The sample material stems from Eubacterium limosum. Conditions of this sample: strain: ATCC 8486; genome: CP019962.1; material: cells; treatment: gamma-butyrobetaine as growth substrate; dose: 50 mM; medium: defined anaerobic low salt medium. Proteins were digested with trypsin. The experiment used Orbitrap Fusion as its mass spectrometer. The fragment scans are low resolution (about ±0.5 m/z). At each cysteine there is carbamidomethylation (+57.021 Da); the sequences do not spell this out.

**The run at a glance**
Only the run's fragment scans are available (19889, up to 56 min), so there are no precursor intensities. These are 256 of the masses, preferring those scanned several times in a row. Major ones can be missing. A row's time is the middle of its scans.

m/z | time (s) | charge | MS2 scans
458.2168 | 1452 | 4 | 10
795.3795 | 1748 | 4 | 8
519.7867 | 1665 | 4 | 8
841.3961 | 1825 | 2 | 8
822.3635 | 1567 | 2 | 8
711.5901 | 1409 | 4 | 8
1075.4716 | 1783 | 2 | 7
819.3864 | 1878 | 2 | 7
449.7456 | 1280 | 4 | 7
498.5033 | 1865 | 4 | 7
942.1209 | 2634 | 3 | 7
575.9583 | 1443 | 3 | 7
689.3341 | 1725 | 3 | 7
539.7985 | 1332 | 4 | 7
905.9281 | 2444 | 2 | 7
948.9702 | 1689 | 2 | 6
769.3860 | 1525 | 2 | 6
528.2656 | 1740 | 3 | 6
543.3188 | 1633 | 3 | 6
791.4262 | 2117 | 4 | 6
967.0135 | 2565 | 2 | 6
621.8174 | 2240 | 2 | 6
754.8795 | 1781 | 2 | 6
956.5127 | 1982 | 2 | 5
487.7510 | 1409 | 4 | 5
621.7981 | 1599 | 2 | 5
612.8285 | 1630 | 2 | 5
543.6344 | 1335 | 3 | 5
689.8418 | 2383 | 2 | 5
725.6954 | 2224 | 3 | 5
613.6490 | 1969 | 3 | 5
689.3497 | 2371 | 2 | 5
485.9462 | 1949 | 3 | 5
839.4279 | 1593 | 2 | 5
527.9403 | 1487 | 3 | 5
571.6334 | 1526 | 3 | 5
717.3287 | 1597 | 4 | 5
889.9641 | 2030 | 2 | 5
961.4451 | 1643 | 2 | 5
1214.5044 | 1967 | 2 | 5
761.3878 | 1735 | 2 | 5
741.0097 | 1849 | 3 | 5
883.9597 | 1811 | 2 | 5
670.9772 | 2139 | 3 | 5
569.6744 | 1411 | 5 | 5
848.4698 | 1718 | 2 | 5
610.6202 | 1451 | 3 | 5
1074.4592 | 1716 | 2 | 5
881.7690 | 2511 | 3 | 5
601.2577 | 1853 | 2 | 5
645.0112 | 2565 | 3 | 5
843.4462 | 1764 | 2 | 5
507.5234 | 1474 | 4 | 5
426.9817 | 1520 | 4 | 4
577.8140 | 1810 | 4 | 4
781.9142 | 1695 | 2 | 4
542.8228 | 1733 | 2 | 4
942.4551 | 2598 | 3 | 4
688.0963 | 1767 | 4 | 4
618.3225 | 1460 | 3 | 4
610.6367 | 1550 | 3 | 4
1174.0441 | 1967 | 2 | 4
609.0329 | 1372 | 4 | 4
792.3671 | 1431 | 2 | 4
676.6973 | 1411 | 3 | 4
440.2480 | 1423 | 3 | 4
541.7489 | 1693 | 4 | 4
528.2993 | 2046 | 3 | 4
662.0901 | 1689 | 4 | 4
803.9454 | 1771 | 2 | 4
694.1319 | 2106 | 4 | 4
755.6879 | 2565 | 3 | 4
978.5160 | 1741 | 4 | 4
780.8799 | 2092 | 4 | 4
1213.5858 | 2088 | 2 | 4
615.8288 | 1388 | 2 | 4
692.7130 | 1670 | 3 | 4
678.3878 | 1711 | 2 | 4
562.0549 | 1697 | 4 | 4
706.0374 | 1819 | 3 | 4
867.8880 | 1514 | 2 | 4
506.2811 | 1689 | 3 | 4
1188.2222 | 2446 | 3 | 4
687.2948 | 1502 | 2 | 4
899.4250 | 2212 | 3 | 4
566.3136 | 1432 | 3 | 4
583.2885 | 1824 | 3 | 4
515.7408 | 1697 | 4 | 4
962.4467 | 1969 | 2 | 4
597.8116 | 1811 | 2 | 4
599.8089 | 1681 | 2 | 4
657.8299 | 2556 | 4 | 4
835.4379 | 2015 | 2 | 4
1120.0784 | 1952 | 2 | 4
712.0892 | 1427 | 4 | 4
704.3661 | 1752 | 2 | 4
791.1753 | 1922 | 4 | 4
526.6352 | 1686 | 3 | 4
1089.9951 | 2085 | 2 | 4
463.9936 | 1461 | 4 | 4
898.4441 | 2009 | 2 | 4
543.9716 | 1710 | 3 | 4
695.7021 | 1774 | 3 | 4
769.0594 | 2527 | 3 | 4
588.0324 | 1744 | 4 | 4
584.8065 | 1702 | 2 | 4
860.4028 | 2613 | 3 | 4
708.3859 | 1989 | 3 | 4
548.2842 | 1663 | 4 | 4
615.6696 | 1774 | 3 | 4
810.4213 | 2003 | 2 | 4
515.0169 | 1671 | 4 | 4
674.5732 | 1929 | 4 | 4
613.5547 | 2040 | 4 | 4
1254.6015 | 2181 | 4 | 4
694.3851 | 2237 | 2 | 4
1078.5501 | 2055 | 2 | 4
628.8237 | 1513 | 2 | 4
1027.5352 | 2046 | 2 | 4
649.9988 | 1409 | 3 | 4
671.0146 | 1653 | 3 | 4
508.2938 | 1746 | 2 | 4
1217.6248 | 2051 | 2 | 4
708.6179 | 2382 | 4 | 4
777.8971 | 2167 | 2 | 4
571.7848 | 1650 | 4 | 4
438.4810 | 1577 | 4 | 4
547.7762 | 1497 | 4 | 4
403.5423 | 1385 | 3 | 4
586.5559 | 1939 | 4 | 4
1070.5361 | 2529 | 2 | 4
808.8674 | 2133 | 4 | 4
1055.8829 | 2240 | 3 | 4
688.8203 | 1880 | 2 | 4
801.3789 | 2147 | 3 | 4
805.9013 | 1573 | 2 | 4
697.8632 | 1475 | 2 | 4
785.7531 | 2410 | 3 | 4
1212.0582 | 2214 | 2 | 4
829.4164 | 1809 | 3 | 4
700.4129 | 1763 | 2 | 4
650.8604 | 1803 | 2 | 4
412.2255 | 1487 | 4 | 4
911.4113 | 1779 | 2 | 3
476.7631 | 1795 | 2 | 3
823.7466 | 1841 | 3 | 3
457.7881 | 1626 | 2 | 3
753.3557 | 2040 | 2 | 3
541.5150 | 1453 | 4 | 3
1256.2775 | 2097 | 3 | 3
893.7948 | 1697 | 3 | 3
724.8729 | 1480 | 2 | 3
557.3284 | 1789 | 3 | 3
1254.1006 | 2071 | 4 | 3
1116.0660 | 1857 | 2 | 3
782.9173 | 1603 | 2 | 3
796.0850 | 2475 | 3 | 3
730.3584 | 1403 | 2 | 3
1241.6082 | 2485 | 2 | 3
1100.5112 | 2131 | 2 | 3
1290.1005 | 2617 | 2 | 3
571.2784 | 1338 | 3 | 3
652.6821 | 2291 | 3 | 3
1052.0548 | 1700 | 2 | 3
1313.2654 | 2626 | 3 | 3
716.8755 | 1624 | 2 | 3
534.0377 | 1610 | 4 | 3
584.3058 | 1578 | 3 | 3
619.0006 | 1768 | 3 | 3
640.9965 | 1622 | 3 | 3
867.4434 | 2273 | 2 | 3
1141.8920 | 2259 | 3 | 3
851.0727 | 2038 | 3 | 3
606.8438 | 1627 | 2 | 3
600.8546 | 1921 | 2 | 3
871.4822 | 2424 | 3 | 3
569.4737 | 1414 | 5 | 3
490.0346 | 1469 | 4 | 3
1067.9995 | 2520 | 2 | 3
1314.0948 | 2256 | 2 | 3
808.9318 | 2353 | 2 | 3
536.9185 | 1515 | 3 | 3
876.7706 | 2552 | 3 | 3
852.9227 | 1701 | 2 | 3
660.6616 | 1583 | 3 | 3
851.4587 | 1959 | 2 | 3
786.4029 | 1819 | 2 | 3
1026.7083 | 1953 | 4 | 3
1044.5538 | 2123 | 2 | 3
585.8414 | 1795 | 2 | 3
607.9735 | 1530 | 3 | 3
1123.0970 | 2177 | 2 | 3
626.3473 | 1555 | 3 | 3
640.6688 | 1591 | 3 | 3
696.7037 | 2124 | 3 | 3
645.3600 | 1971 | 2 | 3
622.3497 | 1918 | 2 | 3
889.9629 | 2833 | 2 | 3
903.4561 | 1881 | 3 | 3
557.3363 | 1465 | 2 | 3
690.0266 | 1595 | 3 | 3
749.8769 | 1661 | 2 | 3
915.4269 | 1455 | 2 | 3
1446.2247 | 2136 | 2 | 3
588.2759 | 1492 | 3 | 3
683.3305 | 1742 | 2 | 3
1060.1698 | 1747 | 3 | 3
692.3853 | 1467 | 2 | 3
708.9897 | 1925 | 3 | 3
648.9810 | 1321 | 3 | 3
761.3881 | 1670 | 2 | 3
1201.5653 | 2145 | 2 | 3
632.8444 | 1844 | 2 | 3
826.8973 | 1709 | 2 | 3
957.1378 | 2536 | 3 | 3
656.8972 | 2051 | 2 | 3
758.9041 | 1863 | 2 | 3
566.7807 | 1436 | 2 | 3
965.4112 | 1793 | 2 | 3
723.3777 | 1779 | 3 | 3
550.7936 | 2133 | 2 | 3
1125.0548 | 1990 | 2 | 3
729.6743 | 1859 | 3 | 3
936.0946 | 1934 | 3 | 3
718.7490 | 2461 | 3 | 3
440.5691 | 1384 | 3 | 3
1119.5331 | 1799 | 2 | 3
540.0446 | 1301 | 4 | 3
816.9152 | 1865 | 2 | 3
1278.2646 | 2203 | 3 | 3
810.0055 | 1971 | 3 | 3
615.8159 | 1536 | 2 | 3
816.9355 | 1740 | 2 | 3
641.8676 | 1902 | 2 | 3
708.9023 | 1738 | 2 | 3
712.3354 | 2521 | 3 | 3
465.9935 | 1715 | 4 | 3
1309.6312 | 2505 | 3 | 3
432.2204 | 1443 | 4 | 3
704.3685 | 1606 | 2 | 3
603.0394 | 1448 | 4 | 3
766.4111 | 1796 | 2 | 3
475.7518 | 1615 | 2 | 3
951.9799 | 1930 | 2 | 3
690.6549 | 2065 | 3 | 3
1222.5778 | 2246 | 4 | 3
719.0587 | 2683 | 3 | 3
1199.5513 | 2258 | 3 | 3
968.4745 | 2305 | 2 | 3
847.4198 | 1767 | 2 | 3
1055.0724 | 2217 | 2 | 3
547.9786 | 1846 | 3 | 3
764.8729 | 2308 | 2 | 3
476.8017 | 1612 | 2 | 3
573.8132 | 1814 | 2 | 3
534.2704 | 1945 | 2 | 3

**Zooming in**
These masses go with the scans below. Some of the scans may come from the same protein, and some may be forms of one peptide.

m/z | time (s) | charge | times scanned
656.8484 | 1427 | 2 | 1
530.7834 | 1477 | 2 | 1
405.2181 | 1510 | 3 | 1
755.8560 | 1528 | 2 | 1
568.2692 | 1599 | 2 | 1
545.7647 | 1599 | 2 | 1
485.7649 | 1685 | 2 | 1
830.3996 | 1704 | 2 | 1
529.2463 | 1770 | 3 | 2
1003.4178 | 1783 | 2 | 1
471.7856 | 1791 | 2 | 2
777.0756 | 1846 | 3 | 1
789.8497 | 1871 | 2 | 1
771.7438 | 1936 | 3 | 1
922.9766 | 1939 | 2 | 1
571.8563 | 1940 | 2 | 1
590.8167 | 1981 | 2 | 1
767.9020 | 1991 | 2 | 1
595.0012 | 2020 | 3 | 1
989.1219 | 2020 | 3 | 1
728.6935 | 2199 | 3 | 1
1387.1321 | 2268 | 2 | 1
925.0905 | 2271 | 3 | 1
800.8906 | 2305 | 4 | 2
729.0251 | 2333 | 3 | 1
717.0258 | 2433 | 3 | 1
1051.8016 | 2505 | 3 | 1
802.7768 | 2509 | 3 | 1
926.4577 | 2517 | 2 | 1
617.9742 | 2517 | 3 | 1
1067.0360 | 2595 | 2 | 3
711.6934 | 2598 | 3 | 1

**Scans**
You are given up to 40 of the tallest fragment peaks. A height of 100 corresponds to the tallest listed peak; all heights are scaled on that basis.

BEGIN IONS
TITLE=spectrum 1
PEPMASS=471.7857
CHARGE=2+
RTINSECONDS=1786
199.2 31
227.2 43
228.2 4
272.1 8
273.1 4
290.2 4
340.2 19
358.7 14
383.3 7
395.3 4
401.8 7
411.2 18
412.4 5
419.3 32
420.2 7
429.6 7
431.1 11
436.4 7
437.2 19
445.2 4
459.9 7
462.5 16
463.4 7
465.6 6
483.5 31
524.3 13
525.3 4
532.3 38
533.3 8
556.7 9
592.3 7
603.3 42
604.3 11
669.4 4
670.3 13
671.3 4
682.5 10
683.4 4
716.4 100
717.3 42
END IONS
Call: LLLALEDR
Conf.: very high, 99%
Peak labels:
m/z 199.2: a2+
m/z 227.2: b2+
m/z 272.1: y2-H2O+
m/z 290.2: y2+
m/z 340.2: b3+
m/z 358.7: y6++
m/z 383.3: a4+
m/z 411.2: b4+
m/z 412.4: b4+ M+1
m/z 419.3: y3+
m/z 420.2: y3+ M+1
m/z 524.3: b5+
m/z 525.3: b5+ M+1
m/z 532.3: y4+
m/z 533.3: y4+ M+1
m/z 603.3: y5+
m/z 604.3: y5+ M+1
m/z 716.4: y6+
m/z 717.3: y6+ M+1

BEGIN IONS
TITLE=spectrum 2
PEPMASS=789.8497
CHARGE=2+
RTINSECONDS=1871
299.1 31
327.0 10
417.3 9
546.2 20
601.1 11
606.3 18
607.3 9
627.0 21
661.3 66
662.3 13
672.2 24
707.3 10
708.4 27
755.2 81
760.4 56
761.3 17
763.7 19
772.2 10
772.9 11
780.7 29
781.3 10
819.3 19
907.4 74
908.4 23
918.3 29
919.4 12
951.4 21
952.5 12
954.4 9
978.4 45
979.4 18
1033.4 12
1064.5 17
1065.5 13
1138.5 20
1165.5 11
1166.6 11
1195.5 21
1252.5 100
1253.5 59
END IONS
Call: YYGGCAFVDEIER
Conf.: very high, 99%
Peak labels:
m/z 299.1: a2+
m/z 327.0: b2+
m/z 417.3: y3+
m/z 546.2: y4+
m/z 601.1: b5+
m/z 661.3: y5+
m/z 662.3: y5+ M+1
m/z 672.2: b6+
m/z 708.4: y12++
m/z 760.4: y6+
m/z 761.3: y6+ M+1
m/z 780.7: precursor-H2O++
m/z 819.3: b7+
m/z 907.4: y7+
m/z 908.4: y7+ M+1
m/z 918.3: b8+
m/z 919.4: b8+ M+1
m/z 978.4: y8+
m/z 979.4: y8+ M+1
m/z 1033.4: b9+
m/z 1138.5: y9+
m/z 1195.5: y10+
m/z 1252.5: y11+
m/z 1253.5: y11+ M+1

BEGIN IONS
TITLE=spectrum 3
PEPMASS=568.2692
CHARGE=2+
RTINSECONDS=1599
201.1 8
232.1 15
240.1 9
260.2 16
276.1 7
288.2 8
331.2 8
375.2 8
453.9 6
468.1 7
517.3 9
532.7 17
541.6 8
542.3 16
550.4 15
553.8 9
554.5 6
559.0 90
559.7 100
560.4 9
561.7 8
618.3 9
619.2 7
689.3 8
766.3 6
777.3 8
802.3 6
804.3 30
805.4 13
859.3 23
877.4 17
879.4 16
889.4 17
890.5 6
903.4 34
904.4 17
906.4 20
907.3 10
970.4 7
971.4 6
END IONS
Call: ACVDAGWVEK at M+1
Conf.: high, 90%
Peak labels:
m/z 232.1: b2+
m/z 276.1: y2+
m/z 331.2: b3+
m/z 375.2: y3+
m/z 517.3: b5+
m/z 532.7: y9++
m/z 559.0: precursor-H2O++
m/z 559.7: precursor-NH3++
m/z 618.3: y5+
m/z 689.3: y6+
m/z 804.3: y7+
m/z 805.4: y7+ M+1
m/z 859.3: b8+
m/z 903.4: y8+
m/z 904.4: y8+ M+1
m/z 970.4: b9-H2O+

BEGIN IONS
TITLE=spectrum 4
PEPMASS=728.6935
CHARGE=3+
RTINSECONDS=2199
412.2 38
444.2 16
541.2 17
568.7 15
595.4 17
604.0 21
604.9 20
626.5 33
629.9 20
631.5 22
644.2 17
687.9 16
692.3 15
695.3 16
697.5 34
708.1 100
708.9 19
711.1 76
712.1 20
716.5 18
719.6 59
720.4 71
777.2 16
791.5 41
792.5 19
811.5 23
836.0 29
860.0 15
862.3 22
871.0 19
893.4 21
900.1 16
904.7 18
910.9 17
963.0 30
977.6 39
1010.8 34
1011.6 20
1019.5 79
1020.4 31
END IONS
Call: GMKEEDM(ox)SVIADAFEAALIK
Conf.: low, 50%
Other contenders: GM(ox)KEEDMSVIADAFEAALIK (low, 40%)
Peak labels for the leading candidate:
m/z 444.2: y4+
m/z 568.7: b10++
m/z 595.4: b11-H2O++
m/z 644.2: y6+
m/z 697.5: b13++
m/z 791.5: y7+
m/z 792.5: y7+ M+1
m/z 871.0: b16++
m/z 963.0: b18++
m/z 977.6: y9+
m/z 1019.5: b19++

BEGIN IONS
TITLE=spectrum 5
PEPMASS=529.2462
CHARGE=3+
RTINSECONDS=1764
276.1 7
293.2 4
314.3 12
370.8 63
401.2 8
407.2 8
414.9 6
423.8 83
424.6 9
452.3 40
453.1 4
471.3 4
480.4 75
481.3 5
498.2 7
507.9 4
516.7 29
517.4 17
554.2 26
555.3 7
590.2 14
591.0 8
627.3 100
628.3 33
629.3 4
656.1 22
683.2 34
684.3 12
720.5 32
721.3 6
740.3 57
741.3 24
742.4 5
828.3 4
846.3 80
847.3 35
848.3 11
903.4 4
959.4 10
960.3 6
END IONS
Call: REDPEIYEFMEK
Conf.: very high, 99%
Peak labels:
m/z 276.1: y2+
m/z 314.3: b5++
m/z 370.8: b6++
m/z 401.2: b3+
m/z 407.2: y3+
m/z 423.8: y6++
m/z 452.3: b7++
m/z 471.3: y7-H2O++
m/z 480.4: y7++
m/z 498.2: b4+
m/z 507.9: b8-H2O++
m/z 516.7: b8++
m/z 554.2: y4+
m/z 555.3: y4+ M+1
m/z 590.2: b9++
m/z 627.3: b5+
m/z 628.3: b5+ M+1
m/z 656.1: b10++
m/z 683.2: y5+
m/z 684.3: y5+ M+1
m/z 720.5: b11++
m/z 740.3: b6+
m/z 741.3: b6+ M+1
m/z 828.3: y6-H2O+
m/z 846.3: y6+
m/z 847.3: y6+ M+1
m/z 903.4: b7+
m/z 959.4: y7+
m/z 960.3: y7+ M+1

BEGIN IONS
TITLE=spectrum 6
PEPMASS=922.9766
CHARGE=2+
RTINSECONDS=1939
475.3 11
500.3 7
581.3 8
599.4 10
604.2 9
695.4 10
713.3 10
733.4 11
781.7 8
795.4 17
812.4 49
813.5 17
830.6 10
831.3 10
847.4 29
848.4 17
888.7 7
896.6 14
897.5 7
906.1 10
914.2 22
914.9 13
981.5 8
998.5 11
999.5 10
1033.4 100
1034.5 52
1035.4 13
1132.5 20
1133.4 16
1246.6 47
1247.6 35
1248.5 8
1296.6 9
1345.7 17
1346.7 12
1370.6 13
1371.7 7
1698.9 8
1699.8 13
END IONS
Call: ALVSEVNVWNEETNLK
Conf.: very high, 99%
Peak labels:
m/z 475.3: y4+
m/z 500.3: b5+
m/z 581.3: b6-H2O+
m/z 599.4: b6+
m/z 604.2: y5+
m/z 695.4: b7-H2O+
m/z 713.3: b7+
m/z 733.4: y6+
m/z 795.4: b8-NH3+
m/z 812.4: b8+
m/z 813.5: b8+ M+1
m/z 847.4: y7+
m/z 848.4: y7+ M+1
m/z 914.2: precursor-H2O++
m/z 914.9: precursor-NH3++
m/z 981.5: b9-NH3+
m/z 998.5: b9+
m/z 1033.4: y8+
m/z 1034.5: y8+ M+1
m/z 1132.5: y9+
m/z 1133.4: y9+ M+1
m/z 1246.6: y10+
m/z 1247.6: y10+ M+1
m/z 1345.7: y11+
m/z 1346.7: y11+ M+1
m/z 1370.6: b12+
m/z 1371.7: b12+ M+1
m/z 1698.9: b15+

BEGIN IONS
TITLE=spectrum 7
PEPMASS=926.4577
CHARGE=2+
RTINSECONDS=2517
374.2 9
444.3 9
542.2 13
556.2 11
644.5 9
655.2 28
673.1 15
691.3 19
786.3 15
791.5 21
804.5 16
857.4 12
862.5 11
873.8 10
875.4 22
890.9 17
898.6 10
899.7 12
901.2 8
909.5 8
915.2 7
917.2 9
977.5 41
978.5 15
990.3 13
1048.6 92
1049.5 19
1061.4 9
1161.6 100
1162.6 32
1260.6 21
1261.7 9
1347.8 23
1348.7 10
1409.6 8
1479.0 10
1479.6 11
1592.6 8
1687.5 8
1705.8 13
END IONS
Call: EEDMSVIADAFEAALIK
Conf.: very high, 99%
Peak labels:
m/z 374.2: b3+
m/z 444.3: y4+
m/z 644.5: y6+
m/z 673.1: b6-H2O+
m/z 691.3: b6+
m/z 786.3: b7-H2O+
m/z 791.5: y7+
m/z 804.5: b7+
m/z 857.4: b8-H2O+
m/z 862.5: y8+
m/z 875.4: b8+
m/z 977.5: y9+
m/z 978.5: y9+ M+1
m/z 990.3: b9+
m/z 1048.6: y10+
m/z 1049.5: y10+ M+1
m/z 1061.4: b10+
m/z 1161.6: y11+
m/z 1162.6: y11+ M+1
m/z 1260.6: y12+
m/z 1261.7: y12+ M+1
m/z 1347.8: y13+
m/z 1348.7: y13+ M+1
m/z 1479.6: b14+
m/z 1592.6: b15+
m/z 1705.8: b16+

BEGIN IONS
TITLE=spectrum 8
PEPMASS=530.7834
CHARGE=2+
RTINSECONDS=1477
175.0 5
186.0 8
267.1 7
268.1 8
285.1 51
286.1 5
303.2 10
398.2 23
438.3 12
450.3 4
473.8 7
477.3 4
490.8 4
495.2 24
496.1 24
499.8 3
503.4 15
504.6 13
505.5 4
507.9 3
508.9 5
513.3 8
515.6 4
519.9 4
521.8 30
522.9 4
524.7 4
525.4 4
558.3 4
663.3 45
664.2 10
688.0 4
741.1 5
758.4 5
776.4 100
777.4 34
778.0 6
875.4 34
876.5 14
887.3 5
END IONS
Call: NAVLCSIQR
Conf.: very high, 99%
Peak labels:
m/z 175.0: y1+
m/z 186.0: b2+
m/z 267.1: b3-H2O+
m/z 268.1: b3-NH3+
m/z 285.1: b3+
m/z 303.2: y2+
m/z 398.2: b4+
m/z 438.3: y7++
m/z 473.8: y8++
m/z 503.4: y4+
m/z 521.8: precursor-H2O++
m/z 558.3: b5+
m/z 663.3: y5+
m/z 664.2: y5+ M+1
m/z 776.4: y6+
m/z 777.4: y6+ M+1
m/z 875.4: y7+
m/z 876.5: y7+ M+1

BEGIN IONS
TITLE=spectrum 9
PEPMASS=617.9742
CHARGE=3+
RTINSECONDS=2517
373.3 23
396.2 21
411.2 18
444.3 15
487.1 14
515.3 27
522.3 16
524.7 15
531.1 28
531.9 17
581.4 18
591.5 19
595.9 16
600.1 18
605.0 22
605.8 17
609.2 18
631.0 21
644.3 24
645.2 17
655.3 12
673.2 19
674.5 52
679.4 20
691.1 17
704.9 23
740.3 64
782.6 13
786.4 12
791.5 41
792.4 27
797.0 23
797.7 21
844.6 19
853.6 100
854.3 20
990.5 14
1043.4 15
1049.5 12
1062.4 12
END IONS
Same neutral mass as scan 7, at another charge and at about the same time. Shared peaks include scan 7's b6+, b9+, y4+, y6+ and y7+.
Call: EEDMSVIADAFEAALIK
Conf.: very high, 99%
Peak labels:
m/z 373.3: y3+
m/z 444.3: y4+
m/z 515.3: y5+
m/z 522.3: b10-H2O++
m/z 524.7: y10++
m/z 531.1: b10++
m/z 581.4: y11++
m/z 595.9: b11-H2O++
m/z 605.0: b11++
m/z 631.0: y12++
m/z 644.3: y6+
m/z 673.2: b6-H2O+
m/z 674.5: y13++
m/z 691.1: b6+
m/z 704.9: b13++
m/z 740.3: b14++ or y14++
m/z 786.4: b7-H2O+
m/z 791.5: y7+
m/z 792.4: y7+ M+1
m/z 797.0: b15++
m/z 797.7: y15++
m/z 853.6: b16++
m/z 990.5: b9+
m/z 1043.4: b10-H2O+

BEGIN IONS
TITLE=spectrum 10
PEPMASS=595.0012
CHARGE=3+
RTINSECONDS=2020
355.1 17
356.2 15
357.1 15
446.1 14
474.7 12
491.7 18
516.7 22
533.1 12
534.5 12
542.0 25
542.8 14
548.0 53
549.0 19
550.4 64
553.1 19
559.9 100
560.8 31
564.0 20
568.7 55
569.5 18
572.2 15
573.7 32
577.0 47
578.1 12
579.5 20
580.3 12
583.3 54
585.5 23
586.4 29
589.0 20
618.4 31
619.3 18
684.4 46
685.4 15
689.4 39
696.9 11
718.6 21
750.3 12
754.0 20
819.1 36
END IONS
Call: MDKPIVPAELAVQIMK
Conf.: high, 90%
Peak labels:
m/z 357.1: b3-H2O+
m/z 548.0: b10++
m/z 550.4: y10++
m/z 583.3: b11++
m/z 585.5: b5+
m/z 618.4: y5+
m/z 684.4: b6+
m/z 685.4: b6+ M+1
m/z 689.4: y6+
m/z 696.9: b13++
m/z 819.1: b15++

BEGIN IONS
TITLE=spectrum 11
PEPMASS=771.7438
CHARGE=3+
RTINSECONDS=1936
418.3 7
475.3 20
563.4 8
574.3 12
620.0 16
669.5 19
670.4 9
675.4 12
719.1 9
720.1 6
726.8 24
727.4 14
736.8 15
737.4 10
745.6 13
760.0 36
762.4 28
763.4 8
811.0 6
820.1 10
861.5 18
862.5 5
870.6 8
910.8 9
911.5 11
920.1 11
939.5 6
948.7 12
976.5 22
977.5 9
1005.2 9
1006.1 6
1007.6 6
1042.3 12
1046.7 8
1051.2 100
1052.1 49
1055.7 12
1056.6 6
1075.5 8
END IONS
Call: IVSGGTDNHLMLVDVSTVGLTGK
Conf.: very high, 99%
Peak labels:
m/z 418.3: y4+
m/z 475.3: y5+
m/z 563.4: b11++
m/z 574.3: y6+
m/z 620.0: b12++
m/z 669.5: b13++
m/z 675.4: y7+
m/z 726.8: b14++
m/z 762.4: y8+
m/z 763.4: y8+ M+1
m/z 811.0: b16-H2O++
m/z 820.1: b16++
m/z 861.5: y9+
m/z 862.5: y9+ M+1
m/z 870.6: b17++
m/z 920.1: b18++
m/z 939.5: b19-H2O++
m/z 948.7: b19++
m/z 976.5: y10+
m/z 1005.2: b20++
m/z 1007.6: y20++
m/z 1046.7: b21-H2O++
m/z 1051.2: y21++
m/z 1055.7: b21++

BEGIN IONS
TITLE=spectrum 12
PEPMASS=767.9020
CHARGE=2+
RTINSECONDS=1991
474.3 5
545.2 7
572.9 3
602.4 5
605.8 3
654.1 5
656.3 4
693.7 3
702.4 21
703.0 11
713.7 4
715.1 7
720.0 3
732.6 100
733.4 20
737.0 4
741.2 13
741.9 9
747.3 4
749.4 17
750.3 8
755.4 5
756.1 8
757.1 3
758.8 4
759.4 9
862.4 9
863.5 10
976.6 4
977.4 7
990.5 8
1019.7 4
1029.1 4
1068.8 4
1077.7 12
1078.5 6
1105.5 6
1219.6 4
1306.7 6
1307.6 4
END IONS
Call: MPSNDQIFQTIIK
Conf.: very high, 99%
Peak labels:
m/z 474.3: y4+
m/z 545.2: b5+
m/z 602.4: y5+
m/z 654.1: y11++
m/z 656.3: b6-NH3+
m/z 702.4: y12++
m/z 749.4: y6+
m/z 750.3: y6+ M+1
m/z 862.4: y7+
m/z 990.5: y8+
m/z 1105.5: y9+
m/z 1219.6: y10+
m/z 1306.7: y11+
m/z 1307.6: y11+ M+1

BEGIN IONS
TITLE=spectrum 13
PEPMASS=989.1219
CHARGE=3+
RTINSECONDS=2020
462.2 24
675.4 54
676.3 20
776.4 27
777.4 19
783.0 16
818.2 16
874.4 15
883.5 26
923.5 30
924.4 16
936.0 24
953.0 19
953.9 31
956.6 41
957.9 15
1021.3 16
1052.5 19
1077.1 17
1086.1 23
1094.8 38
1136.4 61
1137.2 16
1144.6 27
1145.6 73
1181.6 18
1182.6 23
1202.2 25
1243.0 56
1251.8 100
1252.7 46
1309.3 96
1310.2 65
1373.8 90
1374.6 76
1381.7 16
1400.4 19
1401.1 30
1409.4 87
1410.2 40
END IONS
Call: no reliable match

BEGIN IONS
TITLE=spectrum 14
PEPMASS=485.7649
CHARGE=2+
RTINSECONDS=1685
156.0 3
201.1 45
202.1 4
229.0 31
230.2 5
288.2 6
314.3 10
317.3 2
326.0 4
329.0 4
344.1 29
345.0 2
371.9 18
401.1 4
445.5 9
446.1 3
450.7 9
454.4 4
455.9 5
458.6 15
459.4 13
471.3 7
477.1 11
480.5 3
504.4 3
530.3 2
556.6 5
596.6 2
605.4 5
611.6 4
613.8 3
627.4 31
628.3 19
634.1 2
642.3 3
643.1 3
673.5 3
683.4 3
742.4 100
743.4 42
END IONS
Call: DIDPEIIR
Conf.: very high, 99%
Peak labels:
m/z 201.1: a2+
m/z 229.0: b2+
m/z 288.2: y2+
m/z 314.3: y5++
m/z 326.0: b3-H2O+
m/z 344.1: b3+
m/z 371.9: y6++
m/z 530.3: y4+
m/z 627.4: y5+
m/z 683.4: b6+
m/z 742.4: y6+
m/z 743.4: y6+ M+1

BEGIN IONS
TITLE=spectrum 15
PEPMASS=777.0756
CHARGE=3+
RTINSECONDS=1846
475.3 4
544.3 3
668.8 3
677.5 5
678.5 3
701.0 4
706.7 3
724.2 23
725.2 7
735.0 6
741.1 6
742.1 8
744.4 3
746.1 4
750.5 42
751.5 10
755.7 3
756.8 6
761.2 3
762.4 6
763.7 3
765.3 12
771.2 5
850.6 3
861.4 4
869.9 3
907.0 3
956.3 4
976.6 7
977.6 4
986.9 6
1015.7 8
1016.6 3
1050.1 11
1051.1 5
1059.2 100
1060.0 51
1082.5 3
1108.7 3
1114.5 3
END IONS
Against scan 11, the neutral mass is about 16.00 Da heavier. The peaks in common include scan 11's y5+, y8+ and y9+. Moved by the same mass, divided by the ion's charge: that scan's b14++ to 735.0, y20++ to 1015.7, y21++ to 1059.2.
Call: IVSGGTDNHLM(ox)LVDVSTVGLTGK
Conf.: very high, 99%
Peak labels:
m/z 475.3: y5+
m/z 735.0: b14++
m/z 762.4: y8+
m/z 850.6: y16++
m/z 861.4: y9+
m/z 1015.7: y20++
m/z 1050.1: y21-H2O++
m/z 1059.2: y21++
m/z 1108.7: y22++

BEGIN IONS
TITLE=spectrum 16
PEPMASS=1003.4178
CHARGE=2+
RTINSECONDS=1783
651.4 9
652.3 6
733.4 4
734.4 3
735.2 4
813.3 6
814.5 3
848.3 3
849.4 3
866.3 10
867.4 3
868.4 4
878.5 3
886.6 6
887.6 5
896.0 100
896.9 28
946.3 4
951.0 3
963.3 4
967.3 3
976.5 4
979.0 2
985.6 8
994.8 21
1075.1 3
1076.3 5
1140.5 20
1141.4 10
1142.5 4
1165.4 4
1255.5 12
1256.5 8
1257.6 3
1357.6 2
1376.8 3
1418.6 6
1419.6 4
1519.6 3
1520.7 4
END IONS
Call: NTPSSTYDPDDEFNFEK
Conf.: very high, 99%
Peak labels:
m/z 733.4: b7-H2O+
m/z 813.3: y6+
m/z 814.5: y6+ M+1
m/z 848.3: b8-H2O+
m/z 866.3: b8+
m/z 867.4: b8+ M+1
m/z 896.0: y15++
m/z 946.3: b9-NH3+
m/z 963.3: b9+
m/z 1140.5: y9+
m/z 1141.4: y9+ M+1
m/z 1165.4: a11+
m/z 1255.5: y10+
m/z 1256.5: y10+ M+1
m/z 1418.6: y11+
m/z 1419.6: y11+ M+1
m/z 1519.6: y12+

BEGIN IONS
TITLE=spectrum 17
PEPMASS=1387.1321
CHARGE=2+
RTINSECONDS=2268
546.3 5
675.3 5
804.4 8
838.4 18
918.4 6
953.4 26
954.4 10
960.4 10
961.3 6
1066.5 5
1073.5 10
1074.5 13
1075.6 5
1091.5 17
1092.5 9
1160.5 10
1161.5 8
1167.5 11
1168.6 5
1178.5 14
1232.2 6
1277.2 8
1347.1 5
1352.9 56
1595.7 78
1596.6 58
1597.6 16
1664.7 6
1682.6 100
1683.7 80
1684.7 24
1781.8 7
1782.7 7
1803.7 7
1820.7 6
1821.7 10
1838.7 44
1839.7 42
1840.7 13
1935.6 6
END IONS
Call: YFNFISYGVSPDSETIDYEELER
Conf.: very high, 99%
Peak labels:
m/z 546.3: y4+
m/z 675.3: y5+
m/z 838.4: y6+
m/z 918.4: b7-NH3+
m/z 953.4: y7+
m/z 954.4: y7+ M+1
m/z 1066.5: y8+
m/z 1073.5: b9-H2O+
m/z 1074.5: b9-NH3+
m/z 1075.6: b9-NH3+ M+1
m/z 1091.5: b9+
m/z 1092.5: b9+ M+1
m/z 1160.5: b10-H2O+
m/z 1167.5: y9+
m/z 1168.6: y9+ M+1
m/z 1178.5: b10+
m/z 1232.2: y21++
m/z 1595.7: y13+
m/z 1596.6: y13+ M+1
m/z 1664.7: y14-H2O+
m/z 1682.6: y14+
m/z 1683.7: y14+ M+1
m/z 1781.8: y15+
m/z 1782.7: y15+ M+1
m/z 1803.7: b16-NH3+
m/z 1821.7: y16-NH3+
m/z 1838.7: y16+
m/z 1839.7: y16+ M+1

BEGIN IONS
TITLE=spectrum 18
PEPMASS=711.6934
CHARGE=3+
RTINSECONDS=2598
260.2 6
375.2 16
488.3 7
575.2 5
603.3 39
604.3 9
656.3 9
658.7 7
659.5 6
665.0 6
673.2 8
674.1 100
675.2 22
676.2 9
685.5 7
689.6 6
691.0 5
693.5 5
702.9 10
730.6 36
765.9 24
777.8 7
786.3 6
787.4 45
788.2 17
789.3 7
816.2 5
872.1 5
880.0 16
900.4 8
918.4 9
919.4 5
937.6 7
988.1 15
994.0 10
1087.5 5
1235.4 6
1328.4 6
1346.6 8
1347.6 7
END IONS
Call: SADETAVIMADELIADLDLK
Conf.: very high, 99%
Peak labels:
m/z 260.2: y2+
m/z 375.2: y3+
m/z 488.3: y4+
m/z 575.2: b6+
m/z 603.3: y5+
m/z 604.3: y5+ M+1
m/z 656.3: y6-H2O+ or b7-H2O+
m/z 730.6: y13++ or b14++
m/z 765.9: b15++
m/z 787.4: y7+
m/z 788.2: y7+ M+1
m/z 880.0: b17++
m/z 900.4: y8+
m/z 918.4: b9+
m/z 919.4: b9+ M+1
m/z 937.6: b18++
m/z 988.1: y18++
m/z 994.0: b19++

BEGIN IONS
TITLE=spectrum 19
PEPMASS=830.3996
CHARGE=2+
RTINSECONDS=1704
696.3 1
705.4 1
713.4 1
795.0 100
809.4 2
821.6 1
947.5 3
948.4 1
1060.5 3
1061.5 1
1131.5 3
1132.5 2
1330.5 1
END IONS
Call: ASGNPVEIDQFEEPK
Conf.: low, 60%
Peak labels:
m/z 795.0: y14++

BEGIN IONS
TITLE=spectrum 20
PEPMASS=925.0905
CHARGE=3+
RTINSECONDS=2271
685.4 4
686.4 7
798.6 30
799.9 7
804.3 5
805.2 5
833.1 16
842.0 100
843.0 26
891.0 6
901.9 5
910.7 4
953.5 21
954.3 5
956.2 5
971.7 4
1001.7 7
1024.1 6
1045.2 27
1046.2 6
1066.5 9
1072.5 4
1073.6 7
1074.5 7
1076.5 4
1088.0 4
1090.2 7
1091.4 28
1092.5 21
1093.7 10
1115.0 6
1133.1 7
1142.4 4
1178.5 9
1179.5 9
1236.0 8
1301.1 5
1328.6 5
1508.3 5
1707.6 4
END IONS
The same neutral mass as scan 17, at another charge and at about the same time. Shared peaks include that scan's b9+, b10+, y7+ and y8+.
Call: YFNFISYGVSPDSETIDYEELER
Conf.: high, 90%
Peak labels:
m/z 685.4: b5+
m/z 798.6: y13++
m/z 833.1: y14-H2O++
m/z 842.0: y14++
m/z 901.9: b16-H2O++
m/z 953.5: y7+
m/z 954.3: y7+ M+1
m/z 1001.7: y17++
m/z 1045.2: y18++
m/z 1066.5: y8+
m/z 1073.6: b9-H2O+
m/z 1091.4: b9+
m/z 1092.5: b9+ M+1
m/z 1178.5: b10+
m/z 1236.0: b21++
m/z 1707.6: b15+

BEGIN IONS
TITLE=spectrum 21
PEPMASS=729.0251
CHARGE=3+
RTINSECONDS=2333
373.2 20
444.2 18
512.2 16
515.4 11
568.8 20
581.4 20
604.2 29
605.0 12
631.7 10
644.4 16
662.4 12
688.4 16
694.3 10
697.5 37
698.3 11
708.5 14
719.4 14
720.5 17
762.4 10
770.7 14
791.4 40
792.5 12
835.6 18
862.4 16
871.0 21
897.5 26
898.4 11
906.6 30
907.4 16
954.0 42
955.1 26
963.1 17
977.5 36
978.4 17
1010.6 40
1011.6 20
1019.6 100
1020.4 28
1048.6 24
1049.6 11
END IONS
Call: GM(ox)KEEDMSVIADAFEAALIK at M+1
Conf.: low, 50%
Other contenders: GMKEEDM(ox)SVIADAFEAALIK at M+1 (low, 45%)
Peak labels for the leading candidate:
m/z 373.2: y3+
m/z 444.2: y4+
m/z 512.2: b9++
m/z 515.4: y5+
m/z 568.8: b10++
m/z 581.4: y11++
m/z 604.2: b11++
m/z 644.4: y6+
m/z 688.4: b13-H2O++
m/z 697.5: b13++
m/z 770.7: b14++
m/z 791.4: y7+
m/z 792.5: y7+ M+1
m/z 835.6: b15++
m/z 862.4: y8+ or y16++
m/z 871.0: b16++
m/z 897.5: b17-H2O++
m/z 906.6: b17++
m/z 954.0: b18-H2O++
m/z 963.1: b18++
m/z 977.5: y9+
m/z 978.4: y9+ M+1
m/z 1010.6: b19-H2O++
m/z 1019.6: b19++
m/z 1048.6: y10+
m/z 1049.6: y10+ M+1

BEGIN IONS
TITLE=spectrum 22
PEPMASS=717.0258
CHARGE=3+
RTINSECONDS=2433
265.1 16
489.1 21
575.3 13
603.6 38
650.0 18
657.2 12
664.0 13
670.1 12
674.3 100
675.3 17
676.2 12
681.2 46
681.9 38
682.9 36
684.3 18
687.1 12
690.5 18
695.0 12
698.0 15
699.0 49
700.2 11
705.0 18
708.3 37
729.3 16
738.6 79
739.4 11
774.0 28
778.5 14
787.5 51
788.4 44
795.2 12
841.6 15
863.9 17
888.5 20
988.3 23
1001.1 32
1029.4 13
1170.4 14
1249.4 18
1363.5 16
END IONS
Compared with scan 18, the neutral mass is about 16.00 Da heavier. The peaks in common include that scan's b6+ and y5+. Shifted by that mass, divided by the ion's charge: that scan's b15++ to 774.0.
Call: SADETAVIM(ox)ADELIADLDLK
Conf.: high, 90%
Peak labels:
m/z 575.3: b6+
m/z 603.6: y5+
m/z 657.2: y6-NH3+ or b7-NH3+
m/z 674.3: y6+ or b7+
m/z 681.9: y12++ or b13++
m/z 729.3: b14-H2O++ or y13-H2O++
m/z 738.6: y13++ or b14++
m/z 774.0: b15++
m/z 787.5: y7+ or b8+
m/z 1029.4: y9+
m/z 1249.4: b12+

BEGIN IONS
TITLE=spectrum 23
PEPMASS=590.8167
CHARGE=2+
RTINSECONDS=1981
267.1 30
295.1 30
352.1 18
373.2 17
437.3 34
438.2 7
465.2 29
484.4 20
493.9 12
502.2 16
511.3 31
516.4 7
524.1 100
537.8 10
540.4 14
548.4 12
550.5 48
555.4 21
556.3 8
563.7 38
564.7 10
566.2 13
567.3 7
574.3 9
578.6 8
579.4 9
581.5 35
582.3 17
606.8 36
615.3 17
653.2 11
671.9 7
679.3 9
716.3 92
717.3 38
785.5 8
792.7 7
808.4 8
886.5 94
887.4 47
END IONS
Call: FFGITIEPEK
Conf.: very high, 99%
Peak labels:
m/z 267.1: a2+
m/z 295.1: b2+
m/z 352.1: b3+
m/z 373.2: y3+
m/z 465.2: b4+
m/z 502.2: y4+
m/z 566.2: b5+
m/z 581.5: precursor-H2O++
m/z 615.3: y5+
m/z 679.3: b6+
m/z 716.3: y6+
m/z 717.3: y6+ M+1
m/z 808.4: b7+
m/z 886.5: y8+
m/z 887.4: y8+ M+1

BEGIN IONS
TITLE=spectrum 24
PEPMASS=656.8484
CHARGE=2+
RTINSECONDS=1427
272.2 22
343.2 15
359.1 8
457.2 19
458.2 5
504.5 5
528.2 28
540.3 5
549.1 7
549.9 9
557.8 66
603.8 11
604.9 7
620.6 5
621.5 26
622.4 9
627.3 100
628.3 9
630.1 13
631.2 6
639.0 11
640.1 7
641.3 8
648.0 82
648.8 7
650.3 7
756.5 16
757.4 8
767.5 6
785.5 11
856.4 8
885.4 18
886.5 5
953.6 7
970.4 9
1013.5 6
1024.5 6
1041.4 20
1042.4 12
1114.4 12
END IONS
Call: VVTQEDIANAPR
Conf.: very high, 99%
Peak labels:
m/z 272.2: y2+ or a3+
m/z 343.2: y3+
m/z 457.2: y4+
m/z 458.2: y4+ M+1
m/z 528.2: y5+
m/z 540.3: b5-NH3+
m/z 557.8: y10++
m/z 641.3: y6+
m/z 648.0: precursor-H2O++
m/z 756.5: y7+
m/z 767.5: b7-H2O+
m/z 785.5: b7+
m/z 856.4: b8+
m/z 885.4: y8+
m/z 886.5: y8+ M+1
m/z 970.4: b9+
m/z 1024.5: b10-NH3+
m/z 1041.4: b10+
m/z 1042.4: b10+ M+1
m/z 1114.4: y10+

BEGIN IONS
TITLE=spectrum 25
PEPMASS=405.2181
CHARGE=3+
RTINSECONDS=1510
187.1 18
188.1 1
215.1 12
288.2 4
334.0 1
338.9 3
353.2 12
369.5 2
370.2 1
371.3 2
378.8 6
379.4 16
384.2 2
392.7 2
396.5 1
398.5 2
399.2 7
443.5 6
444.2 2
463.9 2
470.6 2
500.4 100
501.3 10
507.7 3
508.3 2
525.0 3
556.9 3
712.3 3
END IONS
Call: TLLCVSHDIR
Conf.: high, 90%
Peak labels:
m/z 187.1: a2+
m/z 215.1: b2+
m/z 288.2: y2+
m/z 399.2: precursor-H2O+++
m/z 500.4: y8++
m/z 556.9: y9++

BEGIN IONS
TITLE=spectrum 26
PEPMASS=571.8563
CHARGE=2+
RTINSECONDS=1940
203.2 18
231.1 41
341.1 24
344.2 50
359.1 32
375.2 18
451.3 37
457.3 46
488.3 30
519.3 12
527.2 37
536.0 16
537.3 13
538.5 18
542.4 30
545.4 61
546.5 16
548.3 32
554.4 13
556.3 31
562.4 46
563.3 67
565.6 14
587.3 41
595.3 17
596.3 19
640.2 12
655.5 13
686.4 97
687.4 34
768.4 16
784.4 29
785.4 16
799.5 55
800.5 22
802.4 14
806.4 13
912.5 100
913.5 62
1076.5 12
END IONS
Call: TELIVVIVEK
Conf.: very high, 99%
Peak labels:
m/z 203.2: a2+
m/z 231.1: b2+
m/z 344.2: b3+
m/z 375.2: y3+
m/z 457.3: b4+
m/z 488.3: y4+
m/z 556.3: b5+
m/z 587.3: y5+
m/z 655.5: b6+
m/z 686.4: y6+
m/z 687.4: y6+ M+1
m/z 768.4: b7+
m/z 799.5: y7+
m/z 800.5: y7+ M+1
m/z 912.5: y8+
m/z 913.5: y8+ M+1

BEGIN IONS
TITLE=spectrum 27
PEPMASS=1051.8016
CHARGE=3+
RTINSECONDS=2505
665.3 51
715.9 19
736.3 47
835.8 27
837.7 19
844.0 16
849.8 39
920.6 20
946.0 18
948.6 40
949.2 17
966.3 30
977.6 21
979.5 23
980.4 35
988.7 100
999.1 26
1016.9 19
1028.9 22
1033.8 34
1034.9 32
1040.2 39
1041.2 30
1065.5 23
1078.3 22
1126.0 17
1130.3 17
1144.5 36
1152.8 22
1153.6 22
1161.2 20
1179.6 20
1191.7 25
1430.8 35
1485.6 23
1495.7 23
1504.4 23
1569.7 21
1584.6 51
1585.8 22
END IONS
Call: QEGYDDEEYENLVNNYLTDLAENQFK
Conf.: high, 90%
Peak labels:
m/z 665.3: y5+
m/z 736.3: y6+
m/z 849.8: b14++
m/z 948.6: y16++
m/z 966.3: b8+
m/z 979.5: b16-H2O++
m/z 988.7: b16++
m/z 1065.5: y9+
m/z 1152.8: b19++
m/z 1430.8: b24++
m/z 1485.6: b12+
m/z 1504.4: b25++ or y25-H2O++
m/z 1569.7: y13+
m/z 1584.6: b13+
m/z 1585.8: b13+ M+1

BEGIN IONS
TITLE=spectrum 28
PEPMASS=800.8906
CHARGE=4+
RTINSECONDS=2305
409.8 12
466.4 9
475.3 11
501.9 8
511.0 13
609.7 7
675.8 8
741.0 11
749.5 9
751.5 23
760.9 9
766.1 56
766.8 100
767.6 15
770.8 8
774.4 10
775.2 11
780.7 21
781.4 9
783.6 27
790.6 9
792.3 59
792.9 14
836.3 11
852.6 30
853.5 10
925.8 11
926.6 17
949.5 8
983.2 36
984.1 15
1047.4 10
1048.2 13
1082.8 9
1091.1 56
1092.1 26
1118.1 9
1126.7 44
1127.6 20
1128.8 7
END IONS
Call: QQSHIELIASENFVSEAVMEAMGSHLTNK
Conf.: high, 90%
Peak labels:
m/z 475.3: y4+
m/z 501.9: b9-H2O++
m/z 511.0: b9++
m/z 609.7: y11++
m/z 675.8: b12++
m/z 749.5: b13++
m/z 751.5: y21+++
m/z 836.3: b7+
m/z 852.6: y16++
m/z 925.8: y17++
m/z 949.5: b8+
m/z 983.2: y18++
m/z 1047.4: y19++
m/z 1091.1: y20++
m/z 1126.7: y21++

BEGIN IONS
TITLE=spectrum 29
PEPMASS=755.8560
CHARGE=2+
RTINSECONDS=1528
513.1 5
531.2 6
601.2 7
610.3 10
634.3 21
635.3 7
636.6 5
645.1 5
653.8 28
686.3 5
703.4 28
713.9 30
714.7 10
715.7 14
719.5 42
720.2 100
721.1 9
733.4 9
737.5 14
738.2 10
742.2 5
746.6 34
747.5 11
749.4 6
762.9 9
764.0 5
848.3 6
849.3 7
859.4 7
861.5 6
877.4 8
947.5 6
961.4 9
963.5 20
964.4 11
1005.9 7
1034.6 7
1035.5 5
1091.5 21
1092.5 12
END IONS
Call: GFSQGADDVSSEAIK
Conf.: very high, 99%
Peak labels:
m/z 531.2: b6-NH3+
m/z 610.3: y12++
m/z 634.3: y6+
m/z 653.8: y13++
m/z 733.4: y7+
m/z 746.6: precursor-H2O++
m/z 848.3: y8+
m/z 849.3: a9+
m/z 859.4: b9-H2O+
m/z 877.4: b9+
m/z 963.5: y9+
m/z 964.4: b10+
m/z 1034.6: y10+
m/z 1035.5: y10+ M+1
m/z 1091.5: y11+
m/z 1092.5: y11+ M+1

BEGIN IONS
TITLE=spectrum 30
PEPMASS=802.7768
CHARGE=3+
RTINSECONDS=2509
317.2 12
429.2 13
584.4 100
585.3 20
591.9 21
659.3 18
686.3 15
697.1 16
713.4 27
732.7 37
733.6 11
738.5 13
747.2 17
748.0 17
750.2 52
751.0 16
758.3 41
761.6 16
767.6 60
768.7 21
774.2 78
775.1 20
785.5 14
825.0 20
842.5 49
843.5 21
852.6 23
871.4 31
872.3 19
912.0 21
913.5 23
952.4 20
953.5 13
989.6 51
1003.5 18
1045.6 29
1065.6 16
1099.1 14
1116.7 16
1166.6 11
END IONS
Call: DEAITEVLPVVLITAEEPGIAAR
Conf.: high, 90%
Peak labels:
m/z 317.2: y3+
m/z 429.2: b4+
m/z 584.4: y6+
m/z 585.3: y6+ M+1
m/z 659.3: b6+
m/z 697.1: b13++
m/z 713.4: y7+
m/z 738.5: b14-H2O++
m/z 758.3: b7+
m/z 774.2: b15-H2O++
m/z 825.0: y16++
m/z 842.5: y8+
m/z 871.4: b8+
m/z 872.3: b8+ M+1
m/z 912.0: b17++
m/z 913.5: y9+
m/z 989.6: y19++
m/z 1045.6: b20++
m/z 1116.7: b22++
m/z 1166.6: b11+

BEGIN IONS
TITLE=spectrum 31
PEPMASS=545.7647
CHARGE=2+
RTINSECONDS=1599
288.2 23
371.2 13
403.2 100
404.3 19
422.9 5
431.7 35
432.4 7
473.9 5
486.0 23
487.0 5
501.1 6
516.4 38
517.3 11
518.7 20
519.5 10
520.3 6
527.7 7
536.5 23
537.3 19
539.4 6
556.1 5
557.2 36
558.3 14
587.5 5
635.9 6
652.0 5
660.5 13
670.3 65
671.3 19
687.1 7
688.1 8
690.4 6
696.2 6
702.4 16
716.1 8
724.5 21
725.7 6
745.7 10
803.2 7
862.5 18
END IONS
Call: EVCDAIDLR
Conf.: very high, 99%
Peak labels:
m/z 288.2: y2+
m/z 371.2: b3-H2O+
m/z 403.2: y3+
m/z 404.3: y3+ M+1
m/z 431.7: y7++
m/z 516.4: y4+
m/z 517.3: y4+ M+1
m/z 557.2: b5-H2O+
m/z 558.3: b5-H2O+ M+1
m/z 670.3: b6-H2O+
m/z 671.3: b6-H2O+ M+1
m/z 702.4: y6+
m/z 803.2: b7+
m/z 862.5: y7+

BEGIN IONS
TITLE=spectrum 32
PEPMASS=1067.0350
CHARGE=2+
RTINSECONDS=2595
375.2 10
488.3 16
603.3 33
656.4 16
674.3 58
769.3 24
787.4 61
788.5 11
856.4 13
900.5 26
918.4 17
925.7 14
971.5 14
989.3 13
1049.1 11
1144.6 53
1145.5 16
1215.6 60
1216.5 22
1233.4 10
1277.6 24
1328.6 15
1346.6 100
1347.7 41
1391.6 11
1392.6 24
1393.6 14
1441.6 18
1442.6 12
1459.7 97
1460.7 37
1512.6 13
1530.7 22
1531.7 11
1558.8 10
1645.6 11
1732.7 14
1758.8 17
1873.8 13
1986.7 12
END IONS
The same neutral mass as scan 18, in a different charge state and at about the same time. Recurring here: scan 18's b9+, y3+, y4+, y5+, y7+ and y8+.
Call: SADETAVIMADELIADLDLK
Conf.: very high, 99%
Peak labels:
m/z 375.2: y3+
m/z 488.3: y4+
m/z 603.3: y5+
m/z 674.3: y6+ or b7+
m/z 769.3: b8-H2O+
m/z 787.4: y7+
m/z 788.5: y7+ M+1
m/z 900.5: y8+
m/z 918.4: b9+
m/z 971.5: b10-H2O+
m/z 989.3: b10+
m/z 1144.6: y10+
m/z 1145.5: y10+ M+1
m/z 1215.6: y11+
m/z 1216.5: y11+ M+1
m/z 1233.4: b12+
m/z 1328.6: y12-H2O+ or b13-H2O+
m/z 1346.6: y12+ or b13+
m/z 1441.6: b14-H2O+
m/z 1442.6: b14-H2O+ M+1
m/z 1459.7: y13+ or b14+
m/z 1512.6: b15-H2O+
m/z 1530.7: b15+
m/z 1531.7: b15+ M+1
m/z 1558.8: y14+
m/z 1645.6: b16+
m/z 1758.8: b17+
m/z 1873.8: b18+

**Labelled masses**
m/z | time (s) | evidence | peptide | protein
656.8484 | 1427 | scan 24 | VVTQEDIANAPR | Dihydroxyacetone kinase subunit DhaK (A0ABT5URR0)
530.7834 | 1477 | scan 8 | NAVLCSIQR | Transcriptional regulator (A0AAC9QVA9)
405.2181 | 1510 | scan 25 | TLLCVSHDIR | Nickel import system ATP-binding protein NikD (A0AAC9QRR8)
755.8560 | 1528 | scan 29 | GFSQGADDVSSEAIK | rpoN
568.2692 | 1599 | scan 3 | ACVDAGWVEK at M+1 | Electron transfer flavoprotein subunit alpha (A0A0U3GD27)
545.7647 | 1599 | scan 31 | EVCDAIDLR | HDIG domain-containing protein (A0AAC9QV76)
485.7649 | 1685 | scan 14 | DIDPEIIR | HDIG domain-containing protein (A0AAC9QV76)
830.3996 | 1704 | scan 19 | ASGNPVEIDQFEEPK (uncertain) | Flavoprotein (A0ABT5UQZ3), if the peptide is right
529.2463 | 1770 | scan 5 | REDPEIYEFMEK | glyA
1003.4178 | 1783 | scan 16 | NTPSSTYDPDDEFNFEK | rpoN
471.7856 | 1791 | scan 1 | LLLALEDR | Nickel import system ATP-binding protein NikD (A0AAC9QRR8)
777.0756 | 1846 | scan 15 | IVSGGTDNHLM(ox)LVDVSTVGLTGK | glyA
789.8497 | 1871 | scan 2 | YYGGCAFVDEIER | glyA
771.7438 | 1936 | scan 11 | IVSGGTDNHLMLVDVSTVGLTGK | glyA
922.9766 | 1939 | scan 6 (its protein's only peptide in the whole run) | ALVSEVNVWNEETNLK | DAK2 domain-containing protein (A0AAC9QVB9) (rests on one peptide)
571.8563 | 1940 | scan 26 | TELIVVIVEK | Transcriptional regulator (A0AAC9QVA9)
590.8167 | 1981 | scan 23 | FFGITIEPEK | Transcriptional regulator (A0AAC9QVA9)
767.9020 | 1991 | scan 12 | MPSNDQIFQTIIK | Flavoprotein (A0ABT5UQZ3)
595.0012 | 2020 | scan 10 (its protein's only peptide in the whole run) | MDKPIVPAELAVQIMK | DUF5714 domain-containing protein (A0AAC9QUE2) (rests on one peptide)
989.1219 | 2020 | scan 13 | unknown | -
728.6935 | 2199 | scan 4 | GMKEEDM(ox)SVIADAFEAALIK (site uncertain) | glyA
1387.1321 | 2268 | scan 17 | YFNFISYGVSPDSETIDYEELER | glyA
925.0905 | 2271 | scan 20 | YFNFISYGVSPDSETIDYEELER | glyA
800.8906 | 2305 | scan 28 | QQSHIELIASENFVSEAVMEAMGSHLTNK | glyA
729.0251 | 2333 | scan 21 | GM(ox)KEEDMSVIADAFEAALIK at M+1 (site uncertain) | glyA
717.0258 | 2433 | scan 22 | SADETAVIM(ox)ADELIADLDLK | Dihydroxyacetone kinase subunit DhaK (A0ABT5URR0)
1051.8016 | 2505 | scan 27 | QEGYDDEEYENLVNNYLTDLAENQFK | rpoN
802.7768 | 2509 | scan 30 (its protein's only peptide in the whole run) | DEAITEVLPVVLITAEEPGIAAR | Stage 0 sporulation protein A homolog (A0AAC9QU74) (rests on one peptide)
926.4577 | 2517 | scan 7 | EEDMSVIADAFEAALIK | glyA
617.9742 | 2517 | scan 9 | EEDMSVIADAFEAALIK | glyA
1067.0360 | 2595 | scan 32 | SADETAVIMADELIADLDLK | Dihydroxyacetone kinase subunit DhaK (A0ABT5URR0)
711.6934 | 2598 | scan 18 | SADETAVIMADELIADLDLK | Dihydroxyacetone kinase subunit DhaK (A0ABT5URR0)

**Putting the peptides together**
- Scans 1 and 25: 2 peptides of Nickel import system ATP-binding protein NikD (B2M23_01780, A0AAC9QRR8). These scans cover residues 189-206 of its 303 residues.
- Scans 2, 4, 5, 7, 9, 11, 15, 17, 20, 21 and 28: 7 peptides of Serine hydroxymethyltransferase (glyA, A0AAC9QUD8). These scans cover residues 8-19, 24-52, 62-74, 137-159, 305-327 and 369-388 of its 409 residues.
- Scans 8, 23 and 26: 3 peptides of Transcriptional regulator (B2M23_12845, A0AAC9QVA9). These scans cover residues 9-18, 52-61 and 74-82 of its 116 residues.
- Scans 14 and 31: 2 peptides of HDIG domain-containing protein (B2M23_12530, A0AAC9QV76). These scans cover residues 78-85 and 180-188 of its 193 residues.
- Scans 16, 27 and 29: 3 peptides of RNA polymerase factor sigma-54 (rpoN, A0AAC9QRD3). These scans cover residues 92-108, 200-225 and 400-414 of its 470 residues.
- Scans 18, 22, 24 and 32: 2 peptides of Dihydroxyacetone kinase subunit DhaK (PTZ04_15435, A0ABT5URR0). These scans cover residues 132-143 and 232-251 of its 332 residues.